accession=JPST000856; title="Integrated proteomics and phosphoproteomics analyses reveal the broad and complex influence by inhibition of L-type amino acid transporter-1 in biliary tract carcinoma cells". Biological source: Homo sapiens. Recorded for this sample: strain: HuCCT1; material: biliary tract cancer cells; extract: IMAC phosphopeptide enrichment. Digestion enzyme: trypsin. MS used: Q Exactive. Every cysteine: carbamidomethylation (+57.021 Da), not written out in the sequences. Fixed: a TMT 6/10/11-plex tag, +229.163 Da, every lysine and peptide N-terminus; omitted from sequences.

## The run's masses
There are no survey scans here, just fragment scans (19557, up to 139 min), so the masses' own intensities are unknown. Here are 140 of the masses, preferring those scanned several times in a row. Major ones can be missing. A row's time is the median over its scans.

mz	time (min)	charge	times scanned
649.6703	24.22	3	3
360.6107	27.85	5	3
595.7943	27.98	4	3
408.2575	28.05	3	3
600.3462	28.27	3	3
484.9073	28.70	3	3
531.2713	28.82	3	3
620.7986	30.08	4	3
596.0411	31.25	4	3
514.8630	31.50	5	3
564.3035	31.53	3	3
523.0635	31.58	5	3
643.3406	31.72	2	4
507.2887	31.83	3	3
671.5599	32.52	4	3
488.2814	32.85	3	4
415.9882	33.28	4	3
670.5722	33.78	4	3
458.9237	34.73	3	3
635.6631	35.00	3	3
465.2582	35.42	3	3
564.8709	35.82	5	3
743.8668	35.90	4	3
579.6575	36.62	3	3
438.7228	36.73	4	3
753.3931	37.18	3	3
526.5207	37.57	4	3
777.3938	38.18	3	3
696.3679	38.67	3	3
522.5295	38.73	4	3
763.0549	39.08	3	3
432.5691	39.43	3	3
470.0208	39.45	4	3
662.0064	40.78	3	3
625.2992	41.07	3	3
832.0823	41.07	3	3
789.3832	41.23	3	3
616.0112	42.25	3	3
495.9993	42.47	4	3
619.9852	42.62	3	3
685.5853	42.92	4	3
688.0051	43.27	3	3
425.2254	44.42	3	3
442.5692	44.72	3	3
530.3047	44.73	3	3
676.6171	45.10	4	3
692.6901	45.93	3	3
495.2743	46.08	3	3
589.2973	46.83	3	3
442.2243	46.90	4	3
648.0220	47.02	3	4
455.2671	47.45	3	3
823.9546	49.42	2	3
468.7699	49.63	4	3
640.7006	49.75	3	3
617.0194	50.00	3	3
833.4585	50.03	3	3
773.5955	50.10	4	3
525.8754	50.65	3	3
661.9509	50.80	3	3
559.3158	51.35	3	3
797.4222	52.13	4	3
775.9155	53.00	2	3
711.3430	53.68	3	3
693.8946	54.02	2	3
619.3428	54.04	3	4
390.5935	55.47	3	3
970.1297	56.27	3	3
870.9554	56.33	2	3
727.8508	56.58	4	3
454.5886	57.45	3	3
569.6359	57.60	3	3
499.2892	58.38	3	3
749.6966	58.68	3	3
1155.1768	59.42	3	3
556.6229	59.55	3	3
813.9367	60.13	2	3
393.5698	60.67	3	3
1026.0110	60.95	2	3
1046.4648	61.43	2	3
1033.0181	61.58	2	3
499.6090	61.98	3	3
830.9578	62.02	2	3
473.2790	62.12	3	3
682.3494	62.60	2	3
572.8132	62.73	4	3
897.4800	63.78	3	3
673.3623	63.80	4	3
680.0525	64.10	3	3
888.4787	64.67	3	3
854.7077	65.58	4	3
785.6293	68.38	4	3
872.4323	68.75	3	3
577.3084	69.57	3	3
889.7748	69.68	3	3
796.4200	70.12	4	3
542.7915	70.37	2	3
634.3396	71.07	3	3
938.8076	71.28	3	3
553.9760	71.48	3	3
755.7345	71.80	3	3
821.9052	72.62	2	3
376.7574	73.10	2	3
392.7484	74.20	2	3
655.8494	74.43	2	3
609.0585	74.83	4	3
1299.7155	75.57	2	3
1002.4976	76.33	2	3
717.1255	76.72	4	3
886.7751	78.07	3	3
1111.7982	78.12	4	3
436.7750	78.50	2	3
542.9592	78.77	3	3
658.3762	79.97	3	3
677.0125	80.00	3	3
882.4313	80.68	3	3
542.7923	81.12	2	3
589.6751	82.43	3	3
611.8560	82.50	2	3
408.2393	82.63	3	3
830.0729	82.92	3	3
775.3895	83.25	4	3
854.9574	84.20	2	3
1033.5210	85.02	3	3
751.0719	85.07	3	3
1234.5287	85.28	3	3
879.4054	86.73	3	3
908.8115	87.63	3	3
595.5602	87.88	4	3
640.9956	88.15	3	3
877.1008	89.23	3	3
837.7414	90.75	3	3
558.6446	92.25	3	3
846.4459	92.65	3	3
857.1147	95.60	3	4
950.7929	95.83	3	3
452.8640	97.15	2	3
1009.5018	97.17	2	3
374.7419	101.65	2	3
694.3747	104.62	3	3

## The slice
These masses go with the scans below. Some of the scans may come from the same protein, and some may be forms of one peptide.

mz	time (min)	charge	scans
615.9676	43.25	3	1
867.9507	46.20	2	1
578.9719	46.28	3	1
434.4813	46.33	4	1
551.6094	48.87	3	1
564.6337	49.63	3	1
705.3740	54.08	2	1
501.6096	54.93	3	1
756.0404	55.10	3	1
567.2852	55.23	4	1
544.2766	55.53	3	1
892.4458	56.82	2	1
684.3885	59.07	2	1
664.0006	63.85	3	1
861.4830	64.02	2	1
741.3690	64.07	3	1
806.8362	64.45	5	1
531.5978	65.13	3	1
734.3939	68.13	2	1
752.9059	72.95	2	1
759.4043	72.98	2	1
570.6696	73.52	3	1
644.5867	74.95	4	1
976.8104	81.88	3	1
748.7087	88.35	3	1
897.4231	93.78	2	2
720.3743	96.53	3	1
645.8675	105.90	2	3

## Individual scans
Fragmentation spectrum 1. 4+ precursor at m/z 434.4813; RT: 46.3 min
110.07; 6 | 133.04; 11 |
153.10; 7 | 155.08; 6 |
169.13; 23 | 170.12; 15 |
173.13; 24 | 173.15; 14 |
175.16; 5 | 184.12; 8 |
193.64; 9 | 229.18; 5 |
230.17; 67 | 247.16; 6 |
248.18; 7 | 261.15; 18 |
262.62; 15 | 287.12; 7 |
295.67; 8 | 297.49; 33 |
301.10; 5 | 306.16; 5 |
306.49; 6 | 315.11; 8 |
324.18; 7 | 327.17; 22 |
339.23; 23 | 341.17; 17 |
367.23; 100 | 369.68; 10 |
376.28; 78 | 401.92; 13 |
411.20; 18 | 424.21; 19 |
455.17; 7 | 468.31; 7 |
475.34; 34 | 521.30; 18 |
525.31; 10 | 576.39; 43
Best candidate: HPGCTT[+79.9663]PVTVK
Probability: 0.85
Also possible: HPGCT[+79.9663]TPVTVK - 0.15
The peaks do not settle the modification site.
Peak identities for the leading candidate: 367.23 -> b1 | 376.28 -> y1 | 230.17 -> tag ion | 576.39 -> y3 | 475.34 -> y2 | 339.23 -> a1 | 261.15 -> b3²⁺ | 521.30 -> b3 | 341.17 -> b4²⁺ | 133.04 -> Imm-C(cam) | 315.11 -> internal-PGC | 184.12 -> b1²⁺ | 155.08 -> internal-PG | 110.07 -> Imm-H

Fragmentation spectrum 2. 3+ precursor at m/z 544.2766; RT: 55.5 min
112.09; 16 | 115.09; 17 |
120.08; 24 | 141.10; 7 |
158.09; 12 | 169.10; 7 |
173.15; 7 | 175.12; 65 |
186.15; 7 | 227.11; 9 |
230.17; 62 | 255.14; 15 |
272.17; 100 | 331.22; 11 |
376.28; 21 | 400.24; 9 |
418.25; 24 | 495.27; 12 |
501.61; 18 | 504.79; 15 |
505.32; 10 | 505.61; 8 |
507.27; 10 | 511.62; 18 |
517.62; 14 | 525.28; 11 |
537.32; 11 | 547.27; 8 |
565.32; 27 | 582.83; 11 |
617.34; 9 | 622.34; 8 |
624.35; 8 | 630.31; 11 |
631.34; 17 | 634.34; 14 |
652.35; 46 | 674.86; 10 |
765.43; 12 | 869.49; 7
Best candidate: TSFSLSRPSS[+79.9663]PR
Probability: 0.95
Peak identities: 272.17 -> y2 | 175.12 -> y1 | 230.17 -> tag ion | 652.35 -> b4 | 565.32 -> b3 | 120.08 -> Imm-F | 418.25 -> b2 | 511.62 -> precursor-H3PO4³⁺ | 631.34 -> b10-H3PO4²⁺ | 112.09 -> Imm-R-NH3 | 504.79 -> b7²⁺ | 255.14 -> y2-NH3 | 634.34 -> b4-H2O | 765.43 -> b5 | 158.09 -> y1-NH3 | 331.22 -> b1 | 537.32 -> a3 | 525.28 -> y5-H3PO4 | 400.24 -> b2-H2O | 624.35 -> a4

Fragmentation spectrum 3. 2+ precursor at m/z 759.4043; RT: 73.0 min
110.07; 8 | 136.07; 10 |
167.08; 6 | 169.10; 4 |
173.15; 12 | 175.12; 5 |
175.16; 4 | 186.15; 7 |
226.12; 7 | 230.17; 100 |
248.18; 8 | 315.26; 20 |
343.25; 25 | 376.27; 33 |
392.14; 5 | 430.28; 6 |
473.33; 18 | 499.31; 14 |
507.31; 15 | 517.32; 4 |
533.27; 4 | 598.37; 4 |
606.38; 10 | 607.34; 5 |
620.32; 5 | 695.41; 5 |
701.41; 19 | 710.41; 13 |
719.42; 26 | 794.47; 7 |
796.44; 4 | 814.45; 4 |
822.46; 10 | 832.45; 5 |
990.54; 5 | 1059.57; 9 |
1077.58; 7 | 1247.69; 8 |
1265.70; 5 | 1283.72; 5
Best candidate: ISS[+79.9663]VSEVMK
Probability: 0.95
Also possible: ISSVS[+79.9663]EVMK - 0.05
The peaks do not settle the modification site.
Peak identities for the leading candidate: 230.17 -> tag ion | 376.27 -> y1 | 343.25 -> b1 | 315.26 -> a1 | 507.31 -> y2 | 499.31 -> b3-H3PO4 | 710.41 -> precursor-H3PO4²⁺ | 822.46 -> y5 | 606.38 -> y3 | 1077.58 -> y8-H3PO4 | 430.28 -> b2 | 990.54 -> y7-H3PO4 | 814.45 -> b6-H3PO4 | 598.37 -> b4-H3PO4

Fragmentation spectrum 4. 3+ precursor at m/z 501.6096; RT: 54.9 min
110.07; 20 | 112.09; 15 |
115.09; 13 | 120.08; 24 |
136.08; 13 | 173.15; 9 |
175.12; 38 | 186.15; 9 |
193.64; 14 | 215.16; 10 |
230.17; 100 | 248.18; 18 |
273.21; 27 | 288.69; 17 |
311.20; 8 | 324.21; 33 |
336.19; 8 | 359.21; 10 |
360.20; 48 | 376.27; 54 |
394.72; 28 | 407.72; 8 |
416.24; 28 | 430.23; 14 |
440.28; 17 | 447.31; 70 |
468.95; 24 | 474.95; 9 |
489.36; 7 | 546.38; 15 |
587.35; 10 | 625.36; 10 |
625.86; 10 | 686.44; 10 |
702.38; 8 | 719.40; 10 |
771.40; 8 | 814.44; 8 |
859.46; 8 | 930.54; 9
Best candidate: RAFDS[+79.9663]AVAK
Probability: 0.99
Peak identities: 230.17 -> tag ion | 447.31 -> y2 | 376.27 -> y1 | 360.20 -> b4²⁺ | 394.72 -> b5-H3PO4²⁺ | 468.95 -> precursor-H3PO4³⁺ | 120.08 -> Imm-F | 440.28 -> b2-NH3 | 112.09 -> Imm-R-NH3 | 546.38 -> y3 | 193.64 -> b1²⁺ | 430.23 -> b6-H3PO4²⁺ | 587.35 -> b3-NH3 | 686.44 -> y5-H3PO4 | 719.40 -> b4 | 859.46 -> b6-H3PO4 | 702.38 -> b4-NH3

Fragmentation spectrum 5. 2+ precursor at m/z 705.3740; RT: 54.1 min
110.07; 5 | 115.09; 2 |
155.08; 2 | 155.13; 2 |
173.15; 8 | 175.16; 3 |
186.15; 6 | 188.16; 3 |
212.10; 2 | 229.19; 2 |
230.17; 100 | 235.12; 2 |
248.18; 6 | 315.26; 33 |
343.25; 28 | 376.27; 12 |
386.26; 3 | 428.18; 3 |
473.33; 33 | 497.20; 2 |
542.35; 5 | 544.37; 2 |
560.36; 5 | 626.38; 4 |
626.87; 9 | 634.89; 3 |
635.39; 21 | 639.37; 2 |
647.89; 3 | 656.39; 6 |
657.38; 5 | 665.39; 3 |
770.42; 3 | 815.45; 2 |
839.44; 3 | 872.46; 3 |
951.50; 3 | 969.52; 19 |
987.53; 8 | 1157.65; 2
Best candidate: IPGGTDS[+79.9663]PK
Probability: 0.95
Peak identities: 230.17 -> tag ion | 473.33 -> y2 | 315.26 -> a1 | 343.25 -> b1 | 969.52 -> y8-H3PO4 | 376.27 -> y1 | 656.39 -> precursor-H3PO4²⁺ | 542.35 -> y3-H3PO4 | 657.38 -> y4-H3PO4 | 872.46 -> y7-H3PO4 | 770.42 -> b6 | 839.44 -> b7-H3PO4 | 428.18 -> internal-PGGTD | 212.10 -> internal-PGG | 155.08 -> internal-PG | 815.45 -> y6-H3PO4

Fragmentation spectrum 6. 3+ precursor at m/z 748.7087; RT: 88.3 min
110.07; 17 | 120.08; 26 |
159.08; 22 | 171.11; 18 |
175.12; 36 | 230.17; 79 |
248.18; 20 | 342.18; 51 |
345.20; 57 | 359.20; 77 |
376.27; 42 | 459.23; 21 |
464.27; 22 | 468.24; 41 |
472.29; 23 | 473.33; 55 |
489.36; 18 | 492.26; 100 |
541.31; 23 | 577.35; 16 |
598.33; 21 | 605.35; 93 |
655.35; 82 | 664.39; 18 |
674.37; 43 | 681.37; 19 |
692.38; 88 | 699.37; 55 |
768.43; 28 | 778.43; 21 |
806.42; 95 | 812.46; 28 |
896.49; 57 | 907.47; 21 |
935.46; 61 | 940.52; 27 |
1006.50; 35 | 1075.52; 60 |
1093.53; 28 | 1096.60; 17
Best candidate: DFLSNEASLGAIGTS[+79.9663]LPSR
Probability: 0.85
Also possible: DFLSNEASLGAIGT[+79.9663]SLPSR - 0.10
The peaks do not settle the modification site.
Peak identities for the leading candidate: 492.26 -> b2 | 806.42 -> b5 | 605.35 -> b3 | 692.38 -> b4 | 230.17 -> tag ion | 359.20 -> y3 | 935.46 -> b6 | 1075.52 -> b8-H2O | 345.20 -> b1 | 699.37 -> y7-H3PO4 | 342.18 -> y3-NH3 | 674.37 -> b4-H2O | 175.12 -> y1 | 1006.50 -> b7 | 812.46 -> y8-H3PO4 | 1093.53 -> b8 | 940.52 -> y10-H3PO4 | 120.08 -> Imm-F | 541.31 -> y5-H3PO4 | 472.29 -> y4 | 159.08 -> internal-AS | 464.27 -> a2 | 907.47 -> a6 | 778.43 -> a5 | 664.39 -> a4 | 171.11 -> internal-LG | 577.35 -> a3

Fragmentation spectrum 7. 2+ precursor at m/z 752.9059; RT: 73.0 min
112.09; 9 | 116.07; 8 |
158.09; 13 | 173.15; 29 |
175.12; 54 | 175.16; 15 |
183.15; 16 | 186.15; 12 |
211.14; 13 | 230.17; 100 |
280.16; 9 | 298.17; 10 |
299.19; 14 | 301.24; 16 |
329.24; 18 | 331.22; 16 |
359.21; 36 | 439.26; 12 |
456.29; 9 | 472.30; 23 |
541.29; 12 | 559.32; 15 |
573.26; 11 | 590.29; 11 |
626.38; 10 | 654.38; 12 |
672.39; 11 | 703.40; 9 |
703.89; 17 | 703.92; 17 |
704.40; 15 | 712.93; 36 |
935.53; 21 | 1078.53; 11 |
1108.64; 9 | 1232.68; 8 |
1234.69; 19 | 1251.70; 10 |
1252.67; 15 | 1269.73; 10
Best candidate: S[+79.9663]AGNIPLSPLAR
Probability: 0.65
Also possible: ELPPLS[+79.9663]PSLSR - 0.25
The fragments do not clearly separate these candidates.
Peak identities for the leading candidate: 230.17 -> tag ion | 175.12 -> y1 | 703.92 -> precursor-H3PO4²⁺ | 158.09 -> y1-NH3 | 439.26 -> y4-NH3 | 654.38 -> b5-H3PO4 | 541.29 -> b4-H3PO4 | 456.29 -> y4 | 112.09 -> Imm-R-NH3 | 1108.64 -> y11

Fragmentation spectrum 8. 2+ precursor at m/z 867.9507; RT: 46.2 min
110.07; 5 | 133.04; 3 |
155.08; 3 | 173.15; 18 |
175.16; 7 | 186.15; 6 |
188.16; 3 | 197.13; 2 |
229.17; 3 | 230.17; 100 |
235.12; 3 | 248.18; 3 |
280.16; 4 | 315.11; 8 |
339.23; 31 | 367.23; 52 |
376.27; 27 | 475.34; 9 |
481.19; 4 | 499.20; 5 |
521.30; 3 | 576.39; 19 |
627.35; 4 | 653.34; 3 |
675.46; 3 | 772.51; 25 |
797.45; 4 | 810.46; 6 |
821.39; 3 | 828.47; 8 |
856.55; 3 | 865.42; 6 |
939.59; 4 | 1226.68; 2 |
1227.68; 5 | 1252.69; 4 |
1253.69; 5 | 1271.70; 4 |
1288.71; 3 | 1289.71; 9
Same neutral mass as scan 1, at another charge and at about the same time. The peaks in common include that scan's b1, b3, y1, y2 and y3.
Best candidate: HPGCTT[+79.9663]PVTVK
Probability: 0.75
Also possible: HPGCT[+79.9663]TPVTVK - 0.20
The peaks do not settle the modification site.
Peak identities for the leading candidate: 230.17 -> tag ion | 367.23 -> b1 | 339.23 -> a1 | 376.27 -> y1 | 772.51 -> y5 | 576.39 -> y3 | 475.34 -> y2 | 315.11 -> internal-PGC | 865.42 -> b6-H3PO4 | 110.07 -> Imm-H | 675.46 -> y4 | 133.04 -> Imm-C(cam) | 521.30 -> b3 | 155.08 -> internal-PG | 197.13 -> internal-PV

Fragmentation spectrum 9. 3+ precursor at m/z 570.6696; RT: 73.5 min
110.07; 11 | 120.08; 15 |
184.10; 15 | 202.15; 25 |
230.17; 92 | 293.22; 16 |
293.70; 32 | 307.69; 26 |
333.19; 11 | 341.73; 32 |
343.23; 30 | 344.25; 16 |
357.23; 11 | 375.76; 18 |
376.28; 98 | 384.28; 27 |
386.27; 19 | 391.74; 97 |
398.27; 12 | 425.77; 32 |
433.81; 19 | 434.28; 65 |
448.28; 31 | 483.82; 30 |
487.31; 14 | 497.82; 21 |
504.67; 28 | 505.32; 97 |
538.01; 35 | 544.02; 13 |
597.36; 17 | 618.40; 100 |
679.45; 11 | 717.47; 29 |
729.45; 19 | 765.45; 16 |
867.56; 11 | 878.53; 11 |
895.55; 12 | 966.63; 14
Best candidate: unidentified

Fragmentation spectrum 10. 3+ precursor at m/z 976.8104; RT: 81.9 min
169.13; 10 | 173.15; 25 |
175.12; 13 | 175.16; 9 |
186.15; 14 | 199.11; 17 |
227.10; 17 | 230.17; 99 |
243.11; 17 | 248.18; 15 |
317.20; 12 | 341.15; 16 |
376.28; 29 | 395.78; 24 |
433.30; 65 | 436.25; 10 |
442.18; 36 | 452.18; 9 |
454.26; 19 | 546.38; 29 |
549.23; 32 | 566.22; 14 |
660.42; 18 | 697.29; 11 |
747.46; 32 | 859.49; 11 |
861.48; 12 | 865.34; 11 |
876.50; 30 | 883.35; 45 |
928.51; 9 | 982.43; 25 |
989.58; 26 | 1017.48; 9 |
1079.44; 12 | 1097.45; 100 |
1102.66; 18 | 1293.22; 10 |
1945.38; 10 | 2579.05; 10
Best candidate: SHY[+79.9663]ADVDPENQNFLLESNLGK
Probability: 0.99
Peak identities: 1097.45 -> b7 | 230.17 -> tag ion | 433.30 -> y2 | 883.35 -> b5 | 442.18 -> b5²⁺ | 747.46 -> y5 | 549.23 -> b7²⁺ | 876.50 -> y6 | 376.28 -> y1 | 546.38 -> y3 | 989.58 -> y7 | 982.43 -> b6 | 454.26 -> b2 | 660.42 -> y4 | 1102.66 -> y8 | 227.10 -> internal-PE | 243.11 -> internal-NQ | 199.11 -> internal-PE-CO | 341.15 -> internal-PEN | 317.20 -> b1 | 1079.44 -> b7-H2O | 697.29 -> b3 | 865.34 -> b5-H2O | 436.25 -> b2-H2O

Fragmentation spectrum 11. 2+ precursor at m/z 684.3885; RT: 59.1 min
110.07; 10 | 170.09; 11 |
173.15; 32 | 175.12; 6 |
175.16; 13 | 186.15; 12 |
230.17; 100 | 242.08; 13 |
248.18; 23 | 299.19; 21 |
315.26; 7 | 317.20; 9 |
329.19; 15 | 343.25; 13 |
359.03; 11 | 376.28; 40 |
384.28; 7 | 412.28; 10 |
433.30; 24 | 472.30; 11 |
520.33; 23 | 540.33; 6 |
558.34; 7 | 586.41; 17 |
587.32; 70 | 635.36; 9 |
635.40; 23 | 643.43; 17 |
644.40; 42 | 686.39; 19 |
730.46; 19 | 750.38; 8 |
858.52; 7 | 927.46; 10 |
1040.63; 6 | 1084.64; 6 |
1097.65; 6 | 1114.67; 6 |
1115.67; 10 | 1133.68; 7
Best candidate: S[+79.9663]IQSGPLK
Probability: 0.98
Peak identities: 230.17 -> tag ion | 376.28 -> y1 | 635.40 -> precursor-H3PO4²⁺ | 730.46 -> y5 | 586.41 -> y3 | 643.43 -> y4 | 412.28 -> b2-H3PO4 | 858.52 -> y6 | 540.33 -> b3-H3PO4

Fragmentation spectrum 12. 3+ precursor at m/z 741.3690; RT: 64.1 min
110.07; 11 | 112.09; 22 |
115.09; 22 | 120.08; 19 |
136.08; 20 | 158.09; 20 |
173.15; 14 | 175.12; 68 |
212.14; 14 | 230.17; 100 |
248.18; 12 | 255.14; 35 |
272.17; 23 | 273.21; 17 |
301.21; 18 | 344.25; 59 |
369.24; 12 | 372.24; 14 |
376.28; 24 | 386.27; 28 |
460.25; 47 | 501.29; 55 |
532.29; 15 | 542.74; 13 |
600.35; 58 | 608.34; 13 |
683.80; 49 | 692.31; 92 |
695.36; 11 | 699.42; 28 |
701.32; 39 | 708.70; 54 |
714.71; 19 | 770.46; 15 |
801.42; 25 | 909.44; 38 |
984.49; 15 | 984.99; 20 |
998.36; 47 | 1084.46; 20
Best candidate: AAEVVASAMRPGPES[+79.9663]PSTR
Probability: 0.98
Peak identities: 230.17 -> tag ion | 175.12 -> y1 | 344.25 -> a2 | 600.35 -> b4 | 501.29 -> b3 | 708.70 -> precursor-H3PO4³⁺ | 460.25 -> y4 | 909.44 -> y9-H3PO4 | 699.42 -> b5 | 112.09 -> Imm-R-NH3 | 158.09 -> y1-NH3 | 301.21 -> b1 | 273.21 -> a1 | 770.46 -> b6 | 372.24 -> b2 | 608.34 -> b10²⁺

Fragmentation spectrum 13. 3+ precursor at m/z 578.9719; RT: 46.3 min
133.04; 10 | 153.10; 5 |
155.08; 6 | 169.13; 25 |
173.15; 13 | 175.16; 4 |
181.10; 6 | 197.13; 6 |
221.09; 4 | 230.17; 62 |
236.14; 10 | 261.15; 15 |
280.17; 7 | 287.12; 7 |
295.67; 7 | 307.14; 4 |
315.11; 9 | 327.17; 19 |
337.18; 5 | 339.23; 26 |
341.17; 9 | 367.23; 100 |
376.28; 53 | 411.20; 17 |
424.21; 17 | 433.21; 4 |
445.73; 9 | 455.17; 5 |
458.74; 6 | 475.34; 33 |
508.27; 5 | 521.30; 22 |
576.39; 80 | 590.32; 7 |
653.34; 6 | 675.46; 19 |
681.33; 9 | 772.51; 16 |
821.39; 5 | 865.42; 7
The same neutral mass as scan 1, at another charge and at about the same time. Shared peaks include that scan's b1, b3, b3²⁺, b4²⁺, y1, y2 and y3.
Best candidate: HPGCTT[+79.9663]PVTVK
Probability: 0.75
Also possible: HPGCT[+79.9663]TPVTVK - 0.25
The peaks do not settle the modification site.
Peak identities for the leading candidate: 367.23 -> b1 | 576.39 -> y3 | 230.17 -> tag ion | 376.28 -> y1 | 475.34 -> y2 | 339.23 -> a1 | 169.13 -> internal-PV-CO | 521.30 -> b3 | 675.46 -> y4 | 772.51 -> y5 | 261.15 -> b3²⁺ | 133.04 -> Imm-C(cam) | 315.11 -> internal-PGC | 341.17 -> b4²⁺ | 681.33 -> b4 | 865.42 -> b6-H3PO4 | 653.34 -> a4 | 197.13 -> internal-PV | 155.08 -> internal-PG | 433.21 -> b6-H3PO4²⁺

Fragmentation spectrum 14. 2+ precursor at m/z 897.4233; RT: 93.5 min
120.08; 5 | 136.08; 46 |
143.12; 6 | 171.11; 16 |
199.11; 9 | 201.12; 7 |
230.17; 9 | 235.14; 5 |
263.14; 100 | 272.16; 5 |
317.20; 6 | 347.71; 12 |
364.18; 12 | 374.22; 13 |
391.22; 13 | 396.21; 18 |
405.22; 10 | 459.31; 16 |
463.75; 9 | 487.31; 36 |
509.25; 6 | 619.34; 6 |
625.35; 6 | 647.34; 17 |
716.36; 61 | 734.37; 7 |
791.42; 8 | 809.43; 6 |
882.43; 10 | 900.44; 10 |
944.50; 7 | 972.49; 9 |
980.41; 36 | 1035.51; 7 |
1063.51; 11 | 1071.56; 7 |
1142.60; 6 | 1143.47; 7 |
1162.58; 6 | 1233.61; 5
Best candidate: SGLCS[+79.9663]PSYVAVTPF
Probability: 0.70
Also possible: SGLCSPS[+79.9663]YVAVTPF - 0.10
The peaks do not settle the modification site.
Peak identities for the leading candidate: 263.14 -> y2 | 716.36 -> b5-H3PO4 | 136.08 -> Imm-Y | 487.31 -> b3 | 980.41 -> b7-H2O | 647.34 -> b4 | 171.11 -> internal-GL | 459.31 -> a3 | 374.22 -> b2 | 364.18 -> y3 | 1063.51 -> b8-H3PO4 | 900.44 -> b7-H3PO4 | 230.17 -> tag ion | 199.11 -> internal-TP | 1143.47 -> b8-H2O | 201.12 -> internal-VT | 317.20 -> b1 | 619.34 -> a4 | 143.12 -> internal-GL-CO | 1162.58 -> b9-H3PO4 | 272.16 -> internal-AVT | 1233.61 -> b10-H3PO4 | 120.08 -> Imm-F

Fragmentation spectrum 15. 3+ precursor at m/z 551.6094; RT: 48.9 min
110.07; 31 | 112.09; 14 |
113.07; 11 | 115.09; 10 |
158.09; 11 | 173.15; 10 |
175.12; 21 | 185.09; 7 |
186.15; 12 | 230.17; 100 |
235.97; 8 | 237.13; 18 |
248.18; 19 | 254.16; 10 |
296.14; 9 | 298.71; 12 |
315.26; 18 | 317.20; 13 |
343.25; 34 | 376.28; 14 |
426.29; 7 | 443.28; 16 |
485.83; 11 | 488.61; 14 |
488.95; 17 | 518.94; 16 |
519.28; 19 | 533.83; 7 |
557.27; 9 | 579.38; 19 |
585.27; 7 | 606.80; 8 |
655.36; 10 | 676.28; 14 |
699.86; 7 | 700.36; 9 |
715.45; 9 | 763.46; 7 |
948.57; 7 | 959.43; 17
Best candidate: IPRPSVSQGCS[+79.9663]R
Probability: 0.75
Also possible: IPRPSVS[+79.9663]QGCSR - 0.15
The peaks do not settle the modification site.
Peak identities for the leading candidate: 230.17 -> tag ion | 343.25 -> b1 | 175.12 -> y1 | 579.38 -> b3-NH3 | 315.26 -> a1 | 959.43 -> y9-H3PO4 | 518.94 -> precursor-H3PO4³⁺ | 112.09 -> Imm-R-NH3 | 676.28 -> y6-H3PO4 | 298.71 -> b3²⁺ | 158.09 -> y1-NH3 | 606.80 -> y11-H3PO4²⁺ | 948.57 -> b7-H2O | 763.46 -> b5-NH3

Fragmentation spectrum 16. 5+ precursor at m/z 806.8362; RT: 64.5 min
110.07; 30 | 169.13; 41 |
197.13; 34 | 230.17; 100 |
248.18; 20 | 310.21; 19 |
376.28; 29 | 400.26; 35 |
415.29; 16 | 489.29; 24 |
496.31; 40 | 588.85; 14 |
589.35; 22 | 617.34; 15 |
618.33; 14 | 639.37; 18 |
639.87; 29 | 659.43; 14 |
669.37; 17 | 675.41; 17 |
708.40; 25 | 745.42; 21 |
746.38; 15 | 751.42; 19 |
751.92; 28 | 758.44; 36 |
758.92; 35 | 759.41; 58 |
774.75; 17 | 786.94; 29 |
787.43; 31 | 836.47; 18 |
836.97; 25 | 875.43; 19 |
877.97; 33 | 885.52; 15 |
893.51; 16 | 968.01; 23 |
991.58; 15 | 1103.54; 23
Best candidate: STAQQELDGKPAS[+79.9663]PTPVIVASHTANKEEK
Probability: 0.55
Also possible: STAQQELDGKPASPT[+79.9663]PVIVASHTANKEEK - 0.35
The peaks do not settle the modification site.
Peak identities for the leading candidate: 230.17 -> tag ion | 759.41 -> b10²⁺ 13C | 496.31 -> y4²⁺ | 758.92 -> b10²⁺ | 787.43 -> y10²⁺ 13C | 110.07 -> Imm-H | 376.28 -> y1 | 786.94 -> y10²⁺ | 751.92 -> y9²⁺ 13C | 836.97 -> y11²⁺ 13C | 489.29 -> b3 | 589.35 -> a4 | 751.42 -> y9²⁺ | 310.21 -> internal-PVI | 639.37 -> y7²⁺ | 836.47 -> y11²⁺ | 617.34 -> b4 | 588.85 -> y6²⁺

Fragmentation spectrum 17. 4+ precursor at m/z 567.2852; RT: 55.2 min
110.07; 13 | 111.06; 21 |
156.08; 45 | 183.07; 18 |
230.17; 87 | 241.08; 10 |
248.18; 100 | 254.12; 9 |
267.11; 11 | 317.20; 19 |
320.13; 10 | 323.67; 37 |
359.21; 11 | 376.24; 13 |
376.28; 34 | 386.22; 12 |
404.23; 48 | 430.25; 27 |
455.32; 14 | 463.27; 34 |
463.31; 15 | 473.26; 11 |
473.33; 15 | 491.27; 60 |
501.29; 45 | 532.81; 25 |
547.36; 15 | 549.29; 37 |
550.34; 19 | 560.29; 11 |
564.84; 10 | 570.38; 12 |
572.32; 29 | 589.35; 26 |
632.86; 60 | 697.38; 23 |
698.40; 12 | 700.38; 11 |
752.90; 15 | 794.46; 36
Best candidate: SSSS[+79.9663]SQESLNRPFSSK
Probability: 0.50
Also possible: SSSSS[+79.9663]QESLNRPFSSK - 0.40; SSS[+79.9663]SSQESLNRPFSSK - 0.05
The peaks do not settle the modification site.
Peak identities for the leading candidate: 230.17 -> tag ion | 491.27 -> b3 | 632.86 -> y9²⁺ | 404.23 -> b2 | 794.46 -> y5 | 463.27 -> a3 | 376.28 -> y1 | 589.35 -> y8²⁺ | 532.81 -> y7²⁺ | 697.38 -> y10²⁺ | 317.20 -> b1 | 550.34 -> y3 | 463.31 -> y2 | 752.90 -> y11-NH3²⁺ | 376.24 -> a2 | 386.22 -> b2-H2O | 560.29 -> b4-H3PO4 | 473.26 -> b3-H2O

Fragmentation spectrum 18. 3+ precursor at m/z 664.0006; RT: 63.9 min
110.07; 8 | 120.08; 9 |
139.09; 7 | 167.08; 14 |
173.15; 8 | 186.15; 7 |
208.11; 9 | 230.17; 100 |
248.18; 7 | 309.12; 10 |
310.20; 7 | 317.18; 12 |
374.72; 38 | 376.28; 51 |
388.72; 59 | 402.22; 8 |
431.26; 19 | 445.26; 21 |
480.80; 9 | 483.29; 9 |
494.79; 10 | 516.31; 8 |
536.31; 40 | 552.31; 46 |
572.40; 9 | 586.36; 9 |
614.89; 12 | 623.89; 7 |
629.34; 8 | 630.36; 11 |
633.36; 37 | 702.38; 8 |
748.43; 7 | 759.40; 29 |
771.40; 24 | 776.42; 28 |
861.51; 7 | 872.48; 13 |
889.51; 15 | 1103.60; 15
Best candidate: RNFELVDSS[+79.9663]PCK
Probability: 0.85
Also possible: RNFELVDS[+79.9663]SPCK - 0.10
The peaks do not settle the modification site.
Peak identities for the leading candidate: 230.17 -> tag ion | 388.72 -> b4²⁺ | 376.28 -> y1 | 552.31 -> b7²⁺ | 536.31 -> y2 | 633.36 -> y3 | 759.40 -> b4-NH3 | 776.42 -> b4 | 445.26 -> b5²⁺ | 1103.60 -> b7 | 889.51 -> b5 | 872.48 -> b5-NH3 | 317.18 -> y3²⁺ | 630.36 -> b3-NH3 | 494.79 -> b6²⁺ | 120.08 -> Imm-F | 483.29 -> b2-NH3 | 702.38 -> y4-H3PO4 | 861.51 -> a5 | 748.43 -> a4

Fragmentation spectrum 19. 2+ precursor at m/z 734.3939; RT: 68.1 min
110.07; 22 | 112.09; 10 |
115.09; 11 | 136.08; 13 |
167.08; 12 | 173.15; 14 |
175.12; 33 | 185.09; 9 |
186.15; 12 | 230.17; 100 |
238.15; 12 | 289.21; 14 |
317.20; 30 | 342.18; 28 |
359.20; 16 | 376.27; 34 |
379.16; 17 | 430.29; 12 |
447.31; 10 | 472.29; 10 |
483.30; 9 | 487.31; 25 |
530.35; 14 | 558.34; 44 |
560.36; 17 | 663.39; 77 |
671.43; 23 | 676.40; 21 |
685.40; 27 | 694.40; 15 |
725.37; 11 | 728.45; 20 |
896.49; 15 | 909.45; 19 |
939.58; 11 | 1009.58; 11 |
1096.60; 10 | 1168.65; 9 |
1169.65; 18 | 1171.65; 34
Against scan 6, this peptide measures about 776.33 Da lighter. Recurring here: that scan's y1, y3 and y4. Shifted by that mass: that scan's b8 to 317.20 (b1 here).
Best candidate: SLGAIGTS[+79.9663]LPSR
Probability: 0.70
Also possible: SLGAIGT[+79.9663]SLPSR - 0.30
The peaks do not settle the modification site.
Peak identities for the leading candidate: 230.17 -> tag ion | 558.34 -> b4 | 175.12 -> y1 | 317.20 -> b1 | 342.18 -> y3-NH3 | 685.40 -> precursor-H3PO4²⁺ | 487.31 -> b3 | 671.43 -> b5 | 728.45 -> b6 | 359.20 -> y3 | 530.35 -> a4 | 289.21 -> a1 | 430.29 -> b2 | 472.29 -> y4 | 112.09 -> Imm-R-NH3

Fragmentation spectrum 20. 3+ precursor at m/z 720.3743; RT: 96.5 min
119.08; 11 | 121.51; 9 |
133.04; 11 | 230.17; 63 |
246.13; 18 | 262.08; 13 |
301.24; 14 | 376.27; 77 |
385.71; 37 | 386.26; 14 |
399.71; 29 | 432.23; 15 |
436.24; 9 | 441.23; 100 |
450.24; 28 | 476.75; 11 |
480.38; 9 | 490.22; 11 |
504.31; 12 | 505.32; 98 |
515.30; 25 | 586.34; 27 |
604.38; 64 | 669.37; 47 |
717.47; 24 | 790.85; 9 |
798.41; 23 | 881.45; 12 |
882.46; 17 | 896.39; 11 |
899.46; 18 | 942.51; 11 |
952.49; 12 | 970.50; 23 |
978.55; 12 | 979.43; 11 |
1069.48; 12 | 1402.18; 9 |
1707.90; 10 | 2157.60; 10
Best candidate: VGEAT[+79.9663]ETALTCLVEK
Probability: 0.99
Peak identities: 505.32 -> y2 | 376.27 -> y1 | 604.38 -> y3 | 230.17 -> tag ion | 669.37 -> b5-H3PO4 | 586.34 -> b4 | 515.30 -> b3 | 717.47 -> y4 | 798.41 -> b6-H3PO4 | 970.50 -> b8-H3PO4 | 899.46 -> b7-H3PO4 | 386.26 -> b2 | 301.24 -> a1 | 262.08 -> internal-TC | 978.55 -> y6 | 979.43 -> b7-H2O | 133.04 -> Imm-C(cam) | 896.39 -> b6

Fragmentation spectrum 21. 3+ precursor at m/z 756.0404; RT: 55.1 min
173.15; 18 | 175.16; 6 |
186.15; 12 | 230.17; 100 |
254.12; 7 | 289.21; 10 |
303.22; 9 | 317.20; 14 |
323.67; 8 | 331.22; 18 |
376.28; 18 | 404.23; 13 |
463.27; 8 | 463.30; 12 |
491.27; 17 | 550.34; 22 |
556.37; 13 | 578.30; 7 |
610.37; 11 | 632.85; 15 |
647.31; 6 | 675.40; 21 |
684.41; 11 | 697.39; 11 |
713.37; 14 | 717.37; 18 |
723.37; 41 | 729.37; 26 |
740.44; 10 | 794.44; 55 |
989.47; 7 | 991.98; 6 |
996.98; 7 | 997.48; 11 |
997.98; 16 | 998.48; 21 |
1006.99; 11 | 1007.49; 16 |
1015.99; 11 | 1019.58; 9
Best candidate: SSSSS[+79.9663]QESLNRPFSSK
Probability: 0.80
Also possible: SSSSSQES[+79.9663]LNRPFSSK - 0.10
The peaks do not settle the modification site.
Peak identities for the leading candidate: 230.17 -> tag ion | 550.34 -> y3 | 376.28 -> y1 | 491.27 -> b3 | 317.20 -> b1 | 404.23 -> b2 | 463.30 -> y2 | 289.21 -> a1 | 463.27 -> a3 | 578.30 -> b4

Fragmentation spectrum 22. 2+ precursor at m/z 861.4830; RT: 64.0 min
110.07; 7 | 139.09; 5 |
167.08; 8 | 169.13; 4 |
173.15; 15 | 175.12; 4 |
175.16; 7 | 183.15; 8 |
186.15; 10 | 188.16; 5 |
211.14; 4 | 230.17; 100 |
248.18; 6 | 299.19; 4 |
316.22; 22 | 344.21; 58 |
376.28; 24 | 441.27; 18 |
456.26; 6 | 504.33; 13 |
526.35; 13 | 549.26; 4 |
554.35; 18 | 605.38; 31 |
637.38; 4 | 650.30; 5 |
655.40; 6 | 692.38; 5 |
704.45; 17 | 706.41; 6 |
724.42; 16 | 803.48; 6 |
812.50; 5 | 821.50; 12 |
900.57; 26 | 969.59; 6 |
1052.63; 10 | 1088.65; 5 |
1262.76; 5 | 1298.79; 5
Best candidate: NPITS[+79.9663]PVVTQK
Probability: 0.99
Peak identities: 230.17 -> tag ion | 344.21 -> b1 | 605.38 -> y3 | 900.57 -> y6 | 376.28 -> y1 | 316.22 -> a1 | 441.27 -> b2 | 554.35 -> b3 | 704.45 -> y4 | 724.42 -> b5-H3PO4 | 526.35 -> a3 | 504.33 -> y2 | 183.15 -> internal-PI-CO | 655.40 -> b4 | 969.59 -> y7-H3PO4 | 812.50 -> precursor-H3PO4²⁺ | 637.38 -> b4-H2O | 211.14 -> internal-PI

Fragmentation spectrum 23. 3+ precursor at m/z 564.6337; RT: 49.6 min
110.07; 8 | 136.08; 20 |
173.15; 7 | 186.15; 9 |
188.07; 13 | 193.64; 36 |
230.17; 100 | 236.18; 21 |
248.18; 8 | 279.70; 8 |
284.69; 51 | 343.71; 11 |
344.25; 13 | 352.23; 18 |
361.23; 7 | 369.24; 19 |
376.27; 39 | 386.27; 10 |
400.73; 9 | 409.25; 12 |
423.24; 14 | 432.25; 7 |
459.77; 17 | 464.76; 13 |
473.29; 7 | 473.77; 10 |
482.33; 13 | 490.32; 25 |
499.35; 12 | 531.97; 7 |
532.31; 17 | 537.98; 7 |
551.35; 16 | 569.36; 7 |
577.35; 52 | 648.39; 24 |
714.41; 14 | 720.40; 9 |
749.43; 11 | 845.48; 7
Best candidate: RLS[+79.9663]YNTASNK
Probability: 0.99
Peak identities: 230.17 -> tag ion | 577.35 -> y3 | 284.69 -> b3-H3PO4²⁺ | 376.27 -> y1 | 193.64 -> b1²⁺ | 490.32 -> y2 | 648.39 -> y4 | 136.08 -> Imm-Y | 423.24 -> b5-H3PO4²⁺ | 482.33 -> b2-NH3 | 499.35 -> b2 | 749.43 -> y5 | 473.77 -> b6-H3PO4²⁺ | 386.27 -> b1 | 845.48 -> b5-H3PO4 | 531.97 -> precursor-H3PO4³⁺ | 473.29 -> y2-NH3

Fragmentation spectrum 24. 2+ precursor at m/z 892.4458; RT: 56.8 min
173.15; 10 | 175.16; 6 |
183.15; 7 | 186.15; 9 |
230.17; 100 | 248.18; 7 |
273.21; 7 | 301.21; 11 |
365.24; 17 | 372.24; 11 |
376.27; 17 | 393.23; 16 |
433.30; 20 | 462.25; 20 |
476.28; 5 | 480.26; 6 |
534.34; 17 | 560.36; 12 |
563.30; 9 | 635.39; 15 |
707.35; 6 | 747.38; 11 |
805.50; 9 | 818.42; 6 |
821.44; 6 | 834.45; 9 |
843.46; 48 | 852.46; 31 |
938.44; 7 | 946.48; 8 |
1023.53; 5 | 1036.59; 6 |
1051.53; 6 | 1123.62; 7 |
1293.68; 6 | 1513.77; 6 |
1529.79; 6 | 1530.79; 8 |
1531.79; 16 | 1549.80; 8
Best candidate: YST[+79.9663]SGSSGLTTGK
Probability: 0.75
Also possible: YS[+79.9663]TSGSSGLTTGK - 0.15; YSTS[+79.9663]GSSGLTTGK - 0.05
The peaks do not settle the modification site.
Peak identities for the leading candidate: 230.17 -> tag ion | 843.46 -> precursor-H3PO4²⁺ | 433.30 -> y2 | 462.25 -> b2-H2O | 376.27 -> y1 | 534.34 -> y3 | 365.24 -> a1 | 393.23 -> b1 | 635.39 -> y4 | 805.50 -> y6 | 563.30 -> b3-H3PO4 | 1123.62 -> y10 | 938.44 -> b8-H3PO4 | 1036.59 -> y9 | 707.35 -> b5-H3PO4 | 480.26 -> b2 | 1293.68 -> y12-H3PO4 | 1051.53 -> b9-H3PO4

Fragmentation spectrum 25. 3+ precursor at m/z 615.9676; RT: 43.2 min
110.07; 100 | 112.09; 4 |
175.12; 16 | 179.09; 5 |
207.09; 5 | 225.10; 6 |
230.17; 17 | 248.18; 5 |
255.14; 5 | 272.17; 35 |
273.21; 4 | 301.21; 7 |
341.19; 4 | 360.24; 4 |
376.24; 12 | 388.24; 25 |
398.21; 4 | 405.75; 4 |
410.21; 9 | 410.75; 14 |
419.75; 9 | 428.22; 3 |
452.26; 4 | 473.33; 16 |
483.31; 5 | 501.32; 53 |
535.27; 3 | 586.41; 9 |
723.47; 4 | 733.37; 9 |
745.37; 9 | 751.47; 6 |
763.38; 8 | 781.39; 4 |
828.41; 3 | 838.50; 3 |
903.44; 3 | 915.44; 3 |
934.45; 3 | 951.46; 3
Best candidate: ASLLHSM[+15.9949]PTHSS[+79.9663]PR
Probability: 0.95
Peak identities: 110.07 -> Imm-H | 501.32 -> b3 | 272.17 -> y2 | 388.24 -> b2 | 230.17 -> tag ion | 175.12 -> y1 | 473.33 -> a3 | 410.75 -> b6-H2O²⁺ | 376.24 -> b5²⁺ | 419.75 -> b6²⁺ | 763.38 -> y7-H3PO4 | 301.21 -> b1 | 225.10 -> internal-HS | 751.47 -> b5 | 255.14 -> y2-NH3 | 207.09 -> internal-HS-H2O | 483.31 -> b3-H2O | 360.24 -> a2 | 273.21 -> a1 | 723.47 -> a5 | 112.09 -> Imm-R-NH3 | 341.19 -> y3-H3PO4 | 838.50 -> b6 | 428.22 -> y4-H3PO4

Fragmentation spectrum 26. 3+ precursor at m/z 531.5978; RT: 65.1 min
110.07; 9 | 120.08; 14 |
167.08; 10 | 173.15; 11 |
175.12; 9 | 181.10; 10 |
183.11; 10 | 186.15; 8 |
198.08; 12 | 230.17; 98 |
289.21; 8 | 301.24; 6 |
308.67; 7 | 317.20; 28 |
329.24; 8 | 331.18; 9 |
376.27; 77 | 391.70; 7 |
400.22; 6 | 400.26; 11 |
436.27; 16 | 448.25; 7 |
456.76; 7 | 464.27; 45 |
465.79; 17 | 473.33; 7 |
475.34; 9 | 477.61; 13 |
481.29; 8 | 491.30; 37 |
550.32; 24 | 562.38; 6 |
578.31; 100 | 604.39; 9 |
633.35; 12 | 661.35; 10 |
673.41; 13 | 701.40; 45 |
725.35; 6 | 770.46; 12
Best candidate: SFNM[+15.9949]PS[+79.9663]LDK
Probability: 0.99
Peak identities: 578.31 -> b3 | 230.17 -> tag ion | 376.27 -> y1 | 464.27 -> b2 | 491.30 -> y2 | 317.20 -> b1 | 550.32 -> a3 | 436.27 -> a2 | 120.08 -> Imm-F | 673.41 -> y4-H3PO4 | 770.46 -> y5-H3PO4 | 661.35 -> b4-CH4SO | 604.39 -> y3 | 289.21 -> a1 | 725.35 -> b4

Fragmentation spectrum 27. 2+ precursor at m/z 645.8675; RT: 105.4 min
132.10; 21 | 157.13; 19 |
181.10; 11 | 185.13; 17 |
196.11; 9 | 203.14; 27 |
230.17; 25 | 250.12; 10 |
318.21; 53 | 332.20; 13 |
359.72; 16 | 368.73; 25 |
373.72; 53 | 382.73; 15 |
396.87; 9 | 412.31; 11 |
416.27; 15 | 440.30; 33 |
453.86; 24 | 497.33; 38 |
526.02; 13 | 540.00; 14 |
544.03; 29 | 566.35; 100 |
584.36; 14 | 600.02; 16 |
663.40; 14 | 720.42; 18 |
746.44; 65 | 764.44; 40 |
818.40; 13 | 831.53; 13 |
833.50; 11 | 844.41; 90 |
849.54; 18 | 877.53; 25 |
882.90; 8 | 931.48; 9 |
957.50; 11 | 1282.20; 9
Best candidate: PLGS[+79.9663]PTLLAL
Probability: 0.99
Peak identities: 566.35 -> b4-H3PO4 | 844.41 -> b6-H2O | 764.44 -> b6-H3PO4 | 497.33 -> b3 | 440.30 -> b2 | 203.14 -> y2 | 230.17 -> tag ion | 877.53 -> b7-H3PO4 | 132.10 -> y1 | 185.13 -> y2-H2O | 663.40 -> b5-H3PO4 | 412.31 -> a2 | 957.50 -> b7-H2O

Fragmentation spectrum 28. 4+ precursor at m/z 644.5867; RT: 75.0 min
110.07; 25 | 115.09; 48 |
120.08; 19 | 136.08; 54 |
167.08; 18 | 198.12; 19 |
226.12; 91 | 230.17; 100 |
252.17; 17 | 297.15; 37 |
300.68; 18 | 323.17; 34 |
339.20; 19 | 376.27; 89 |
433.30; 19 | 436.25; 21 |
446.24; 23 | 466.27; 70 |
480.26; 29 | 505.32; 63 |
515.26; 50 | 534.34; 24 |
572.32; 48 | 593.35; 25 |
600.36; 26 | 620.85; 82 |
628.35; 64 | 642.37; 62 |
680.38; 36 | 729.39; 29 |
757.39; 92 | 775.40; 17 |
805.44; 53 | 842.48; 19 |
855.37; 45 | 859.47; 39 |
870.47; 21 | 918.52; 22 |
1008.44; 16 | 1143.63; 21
Best candidate: SES[+79.9663]LELPQAAPPQIYHEK
Probability: 0.98
Peak identities: 230.17 -> tag ion | 757.39 -> b5-H3PO4 | 226.12 -> internal-PQ | 376.27 -> y1 | 620.85 -> y8²⁺ | 628.35 -> b4-H3PO4 | 505.32 -> y2 | 642.37 -> y3 | 136.08 -> Imm-Y | 805.44 -> y4 | 515.26 -> b3-H3PO4 | 572.32 -> y7²⁺ | 855.37 -> b5 | 297.15 -> internal-PQA | 323.17 -> internal-PPQ | 110.07 -> Imm-H | 446.24 -> b2 | 918.52 -> y5 | 436.25 -> internal-PPQI | 1143.63 -> y7 | 870.47 -> b6-H3PO4 | 198.12 -> internal-PQ-CO | 339.20 -> internal-LPQ

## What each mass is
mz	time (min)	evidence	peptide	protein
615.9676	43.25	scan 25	ASLLHSM[+15.9949]PTHSS[+79.9663]PR	CLASP2
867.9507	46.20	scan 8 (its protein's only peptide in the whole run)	HPGCTT[+79.9663]PVTVK (site uncertain)	KIF20B (rests on one peptide)
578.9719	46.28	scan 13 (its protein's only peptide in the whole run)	HPGCTT[+79.9663]PVTVK (site uncertain)	KIF20B (rests on one peptide)
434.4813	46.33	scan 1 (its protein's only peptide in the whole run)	HPGCTT[+79.9663]PVTVK (site uncertain)	KIF20B (rests on one peptide)
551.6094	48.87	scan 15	IPRPSVSQGCS[+79.9663]R (site uncertain)	CLASP2
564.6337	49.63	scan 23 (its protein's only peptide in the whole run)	RLS[+79.9663]YNTASNK	RPL34 (rests on one peptide)
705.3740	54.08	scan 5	IPGGTDS[+79.9663]PK	TEPSIN (or a close relative)
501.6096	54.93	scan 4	RAFDS[+79.9663]AVAK	IMMT
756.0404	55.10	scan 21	SSSSS[+79.9663]QESLNRPFSSK (site uncertain)	CLASP2
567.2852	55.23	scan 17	SSSS[+79.9663]SQESLNRPFSSK (site uncertain)	CLASP2
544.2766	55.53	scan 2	TSFSLSRPSS[+79.9663]PR	REXO1
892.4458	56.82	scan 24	YST[+79.9663]SGSSGLTTGK (site uncertain)	IMMT
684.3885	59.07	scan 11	S[+79.9663]IQSGPLK	IMMT
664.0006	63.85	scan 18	RNFELVDSS[+79.9663]PCK (site uncertain)	MASTL
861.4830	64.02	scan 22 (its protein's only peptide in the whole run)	NPITS[+79.9663]PVVTQK	HMGCR (rests on one peptide)
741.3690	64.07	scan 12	AAEVVASAMRPGPES[+79.9663]PSTR	TEPSIN
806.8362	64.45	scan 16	STAQQELDGKPAS[+79.9663]PTPVIVASHTANKEEK (site uncertain)	COPB2
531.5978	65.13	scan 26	SFNM[+15.9949]PS[+79.9663]LDK	MIA2 (or a close relative)
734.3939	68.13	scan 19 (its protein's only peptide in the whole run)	SLGAIGTS[+79.9663]LPSR (site uncertain)	ANKIB1 (rests on one peptide)
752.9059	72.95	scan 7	S[+79.9663]AGNIPLSPLAR (uncertain)	MAST4, if the peptide is right
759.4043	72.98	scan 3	ISS[+79.9663]VSEVMK (site uncertain)	IMMT
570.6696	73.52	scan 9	no label	-
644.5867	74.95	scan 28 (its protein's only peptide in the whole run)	SES[+79.9663]LELPQAAPPQIYHEK	JOSD1 (rests on one peptide)
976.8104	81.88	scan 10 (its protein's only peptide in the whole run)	SHY[+79.9663]ADVDPENQNFLLESNLGK	SLC38A2 (rests on one peptide)
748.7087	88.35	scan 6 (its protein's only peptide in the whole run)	DFLSNEASLGAIGTS[+79.9663]LPSR (site uncertain)	ANKIB1 (rests on one peptide)
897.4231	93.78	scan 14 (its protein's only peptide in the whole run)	SGLCS[+79.9663]PSYVAVTPF (site uncertain)	MYC (rests on one peptide)
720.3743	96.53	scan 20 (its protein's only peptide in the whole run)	VGEAT[+79.9663]ETALTCLVEK	ATP2A2 (or a close relative) (rests on one peptide)
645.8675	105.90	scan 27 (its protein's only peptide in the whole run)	PLGS[+79.9663]PTLLAL	FOSL1 (rests on one peptide)

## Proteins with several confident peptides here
- Scans 3, 4, 11 and 24: 4 peptides of MICOS complex subunit MIC60 (IMMT, Q16891). These scans cover residues 33-45, 103-119 and 443-451 of its 758 residues.
- Scans 5 and 12: 2 peptides of Isoform 2 of AP-4 complex accessory subunit Tepsin (TEPSIN, Q96N21-2). These scans cover residues 37-55 and 365-373 of its 441 residues. 1 of the peptides could also come from a close relative.
- Scans 6 and 19: 2 peptides of Ankyrin repeat and IBR domain-containing protein 1 (ANKIB1, Q9P2G1). These scans cover residues 877-895 of its 1089 residues.
- Scans 15, 17, 21 and 25: 3 peptides of CLIP-associating protein 2 (CLASP2, O75122). These scans cover residues 323-338, 519-530 and 1002-1015 of its 1294 residues.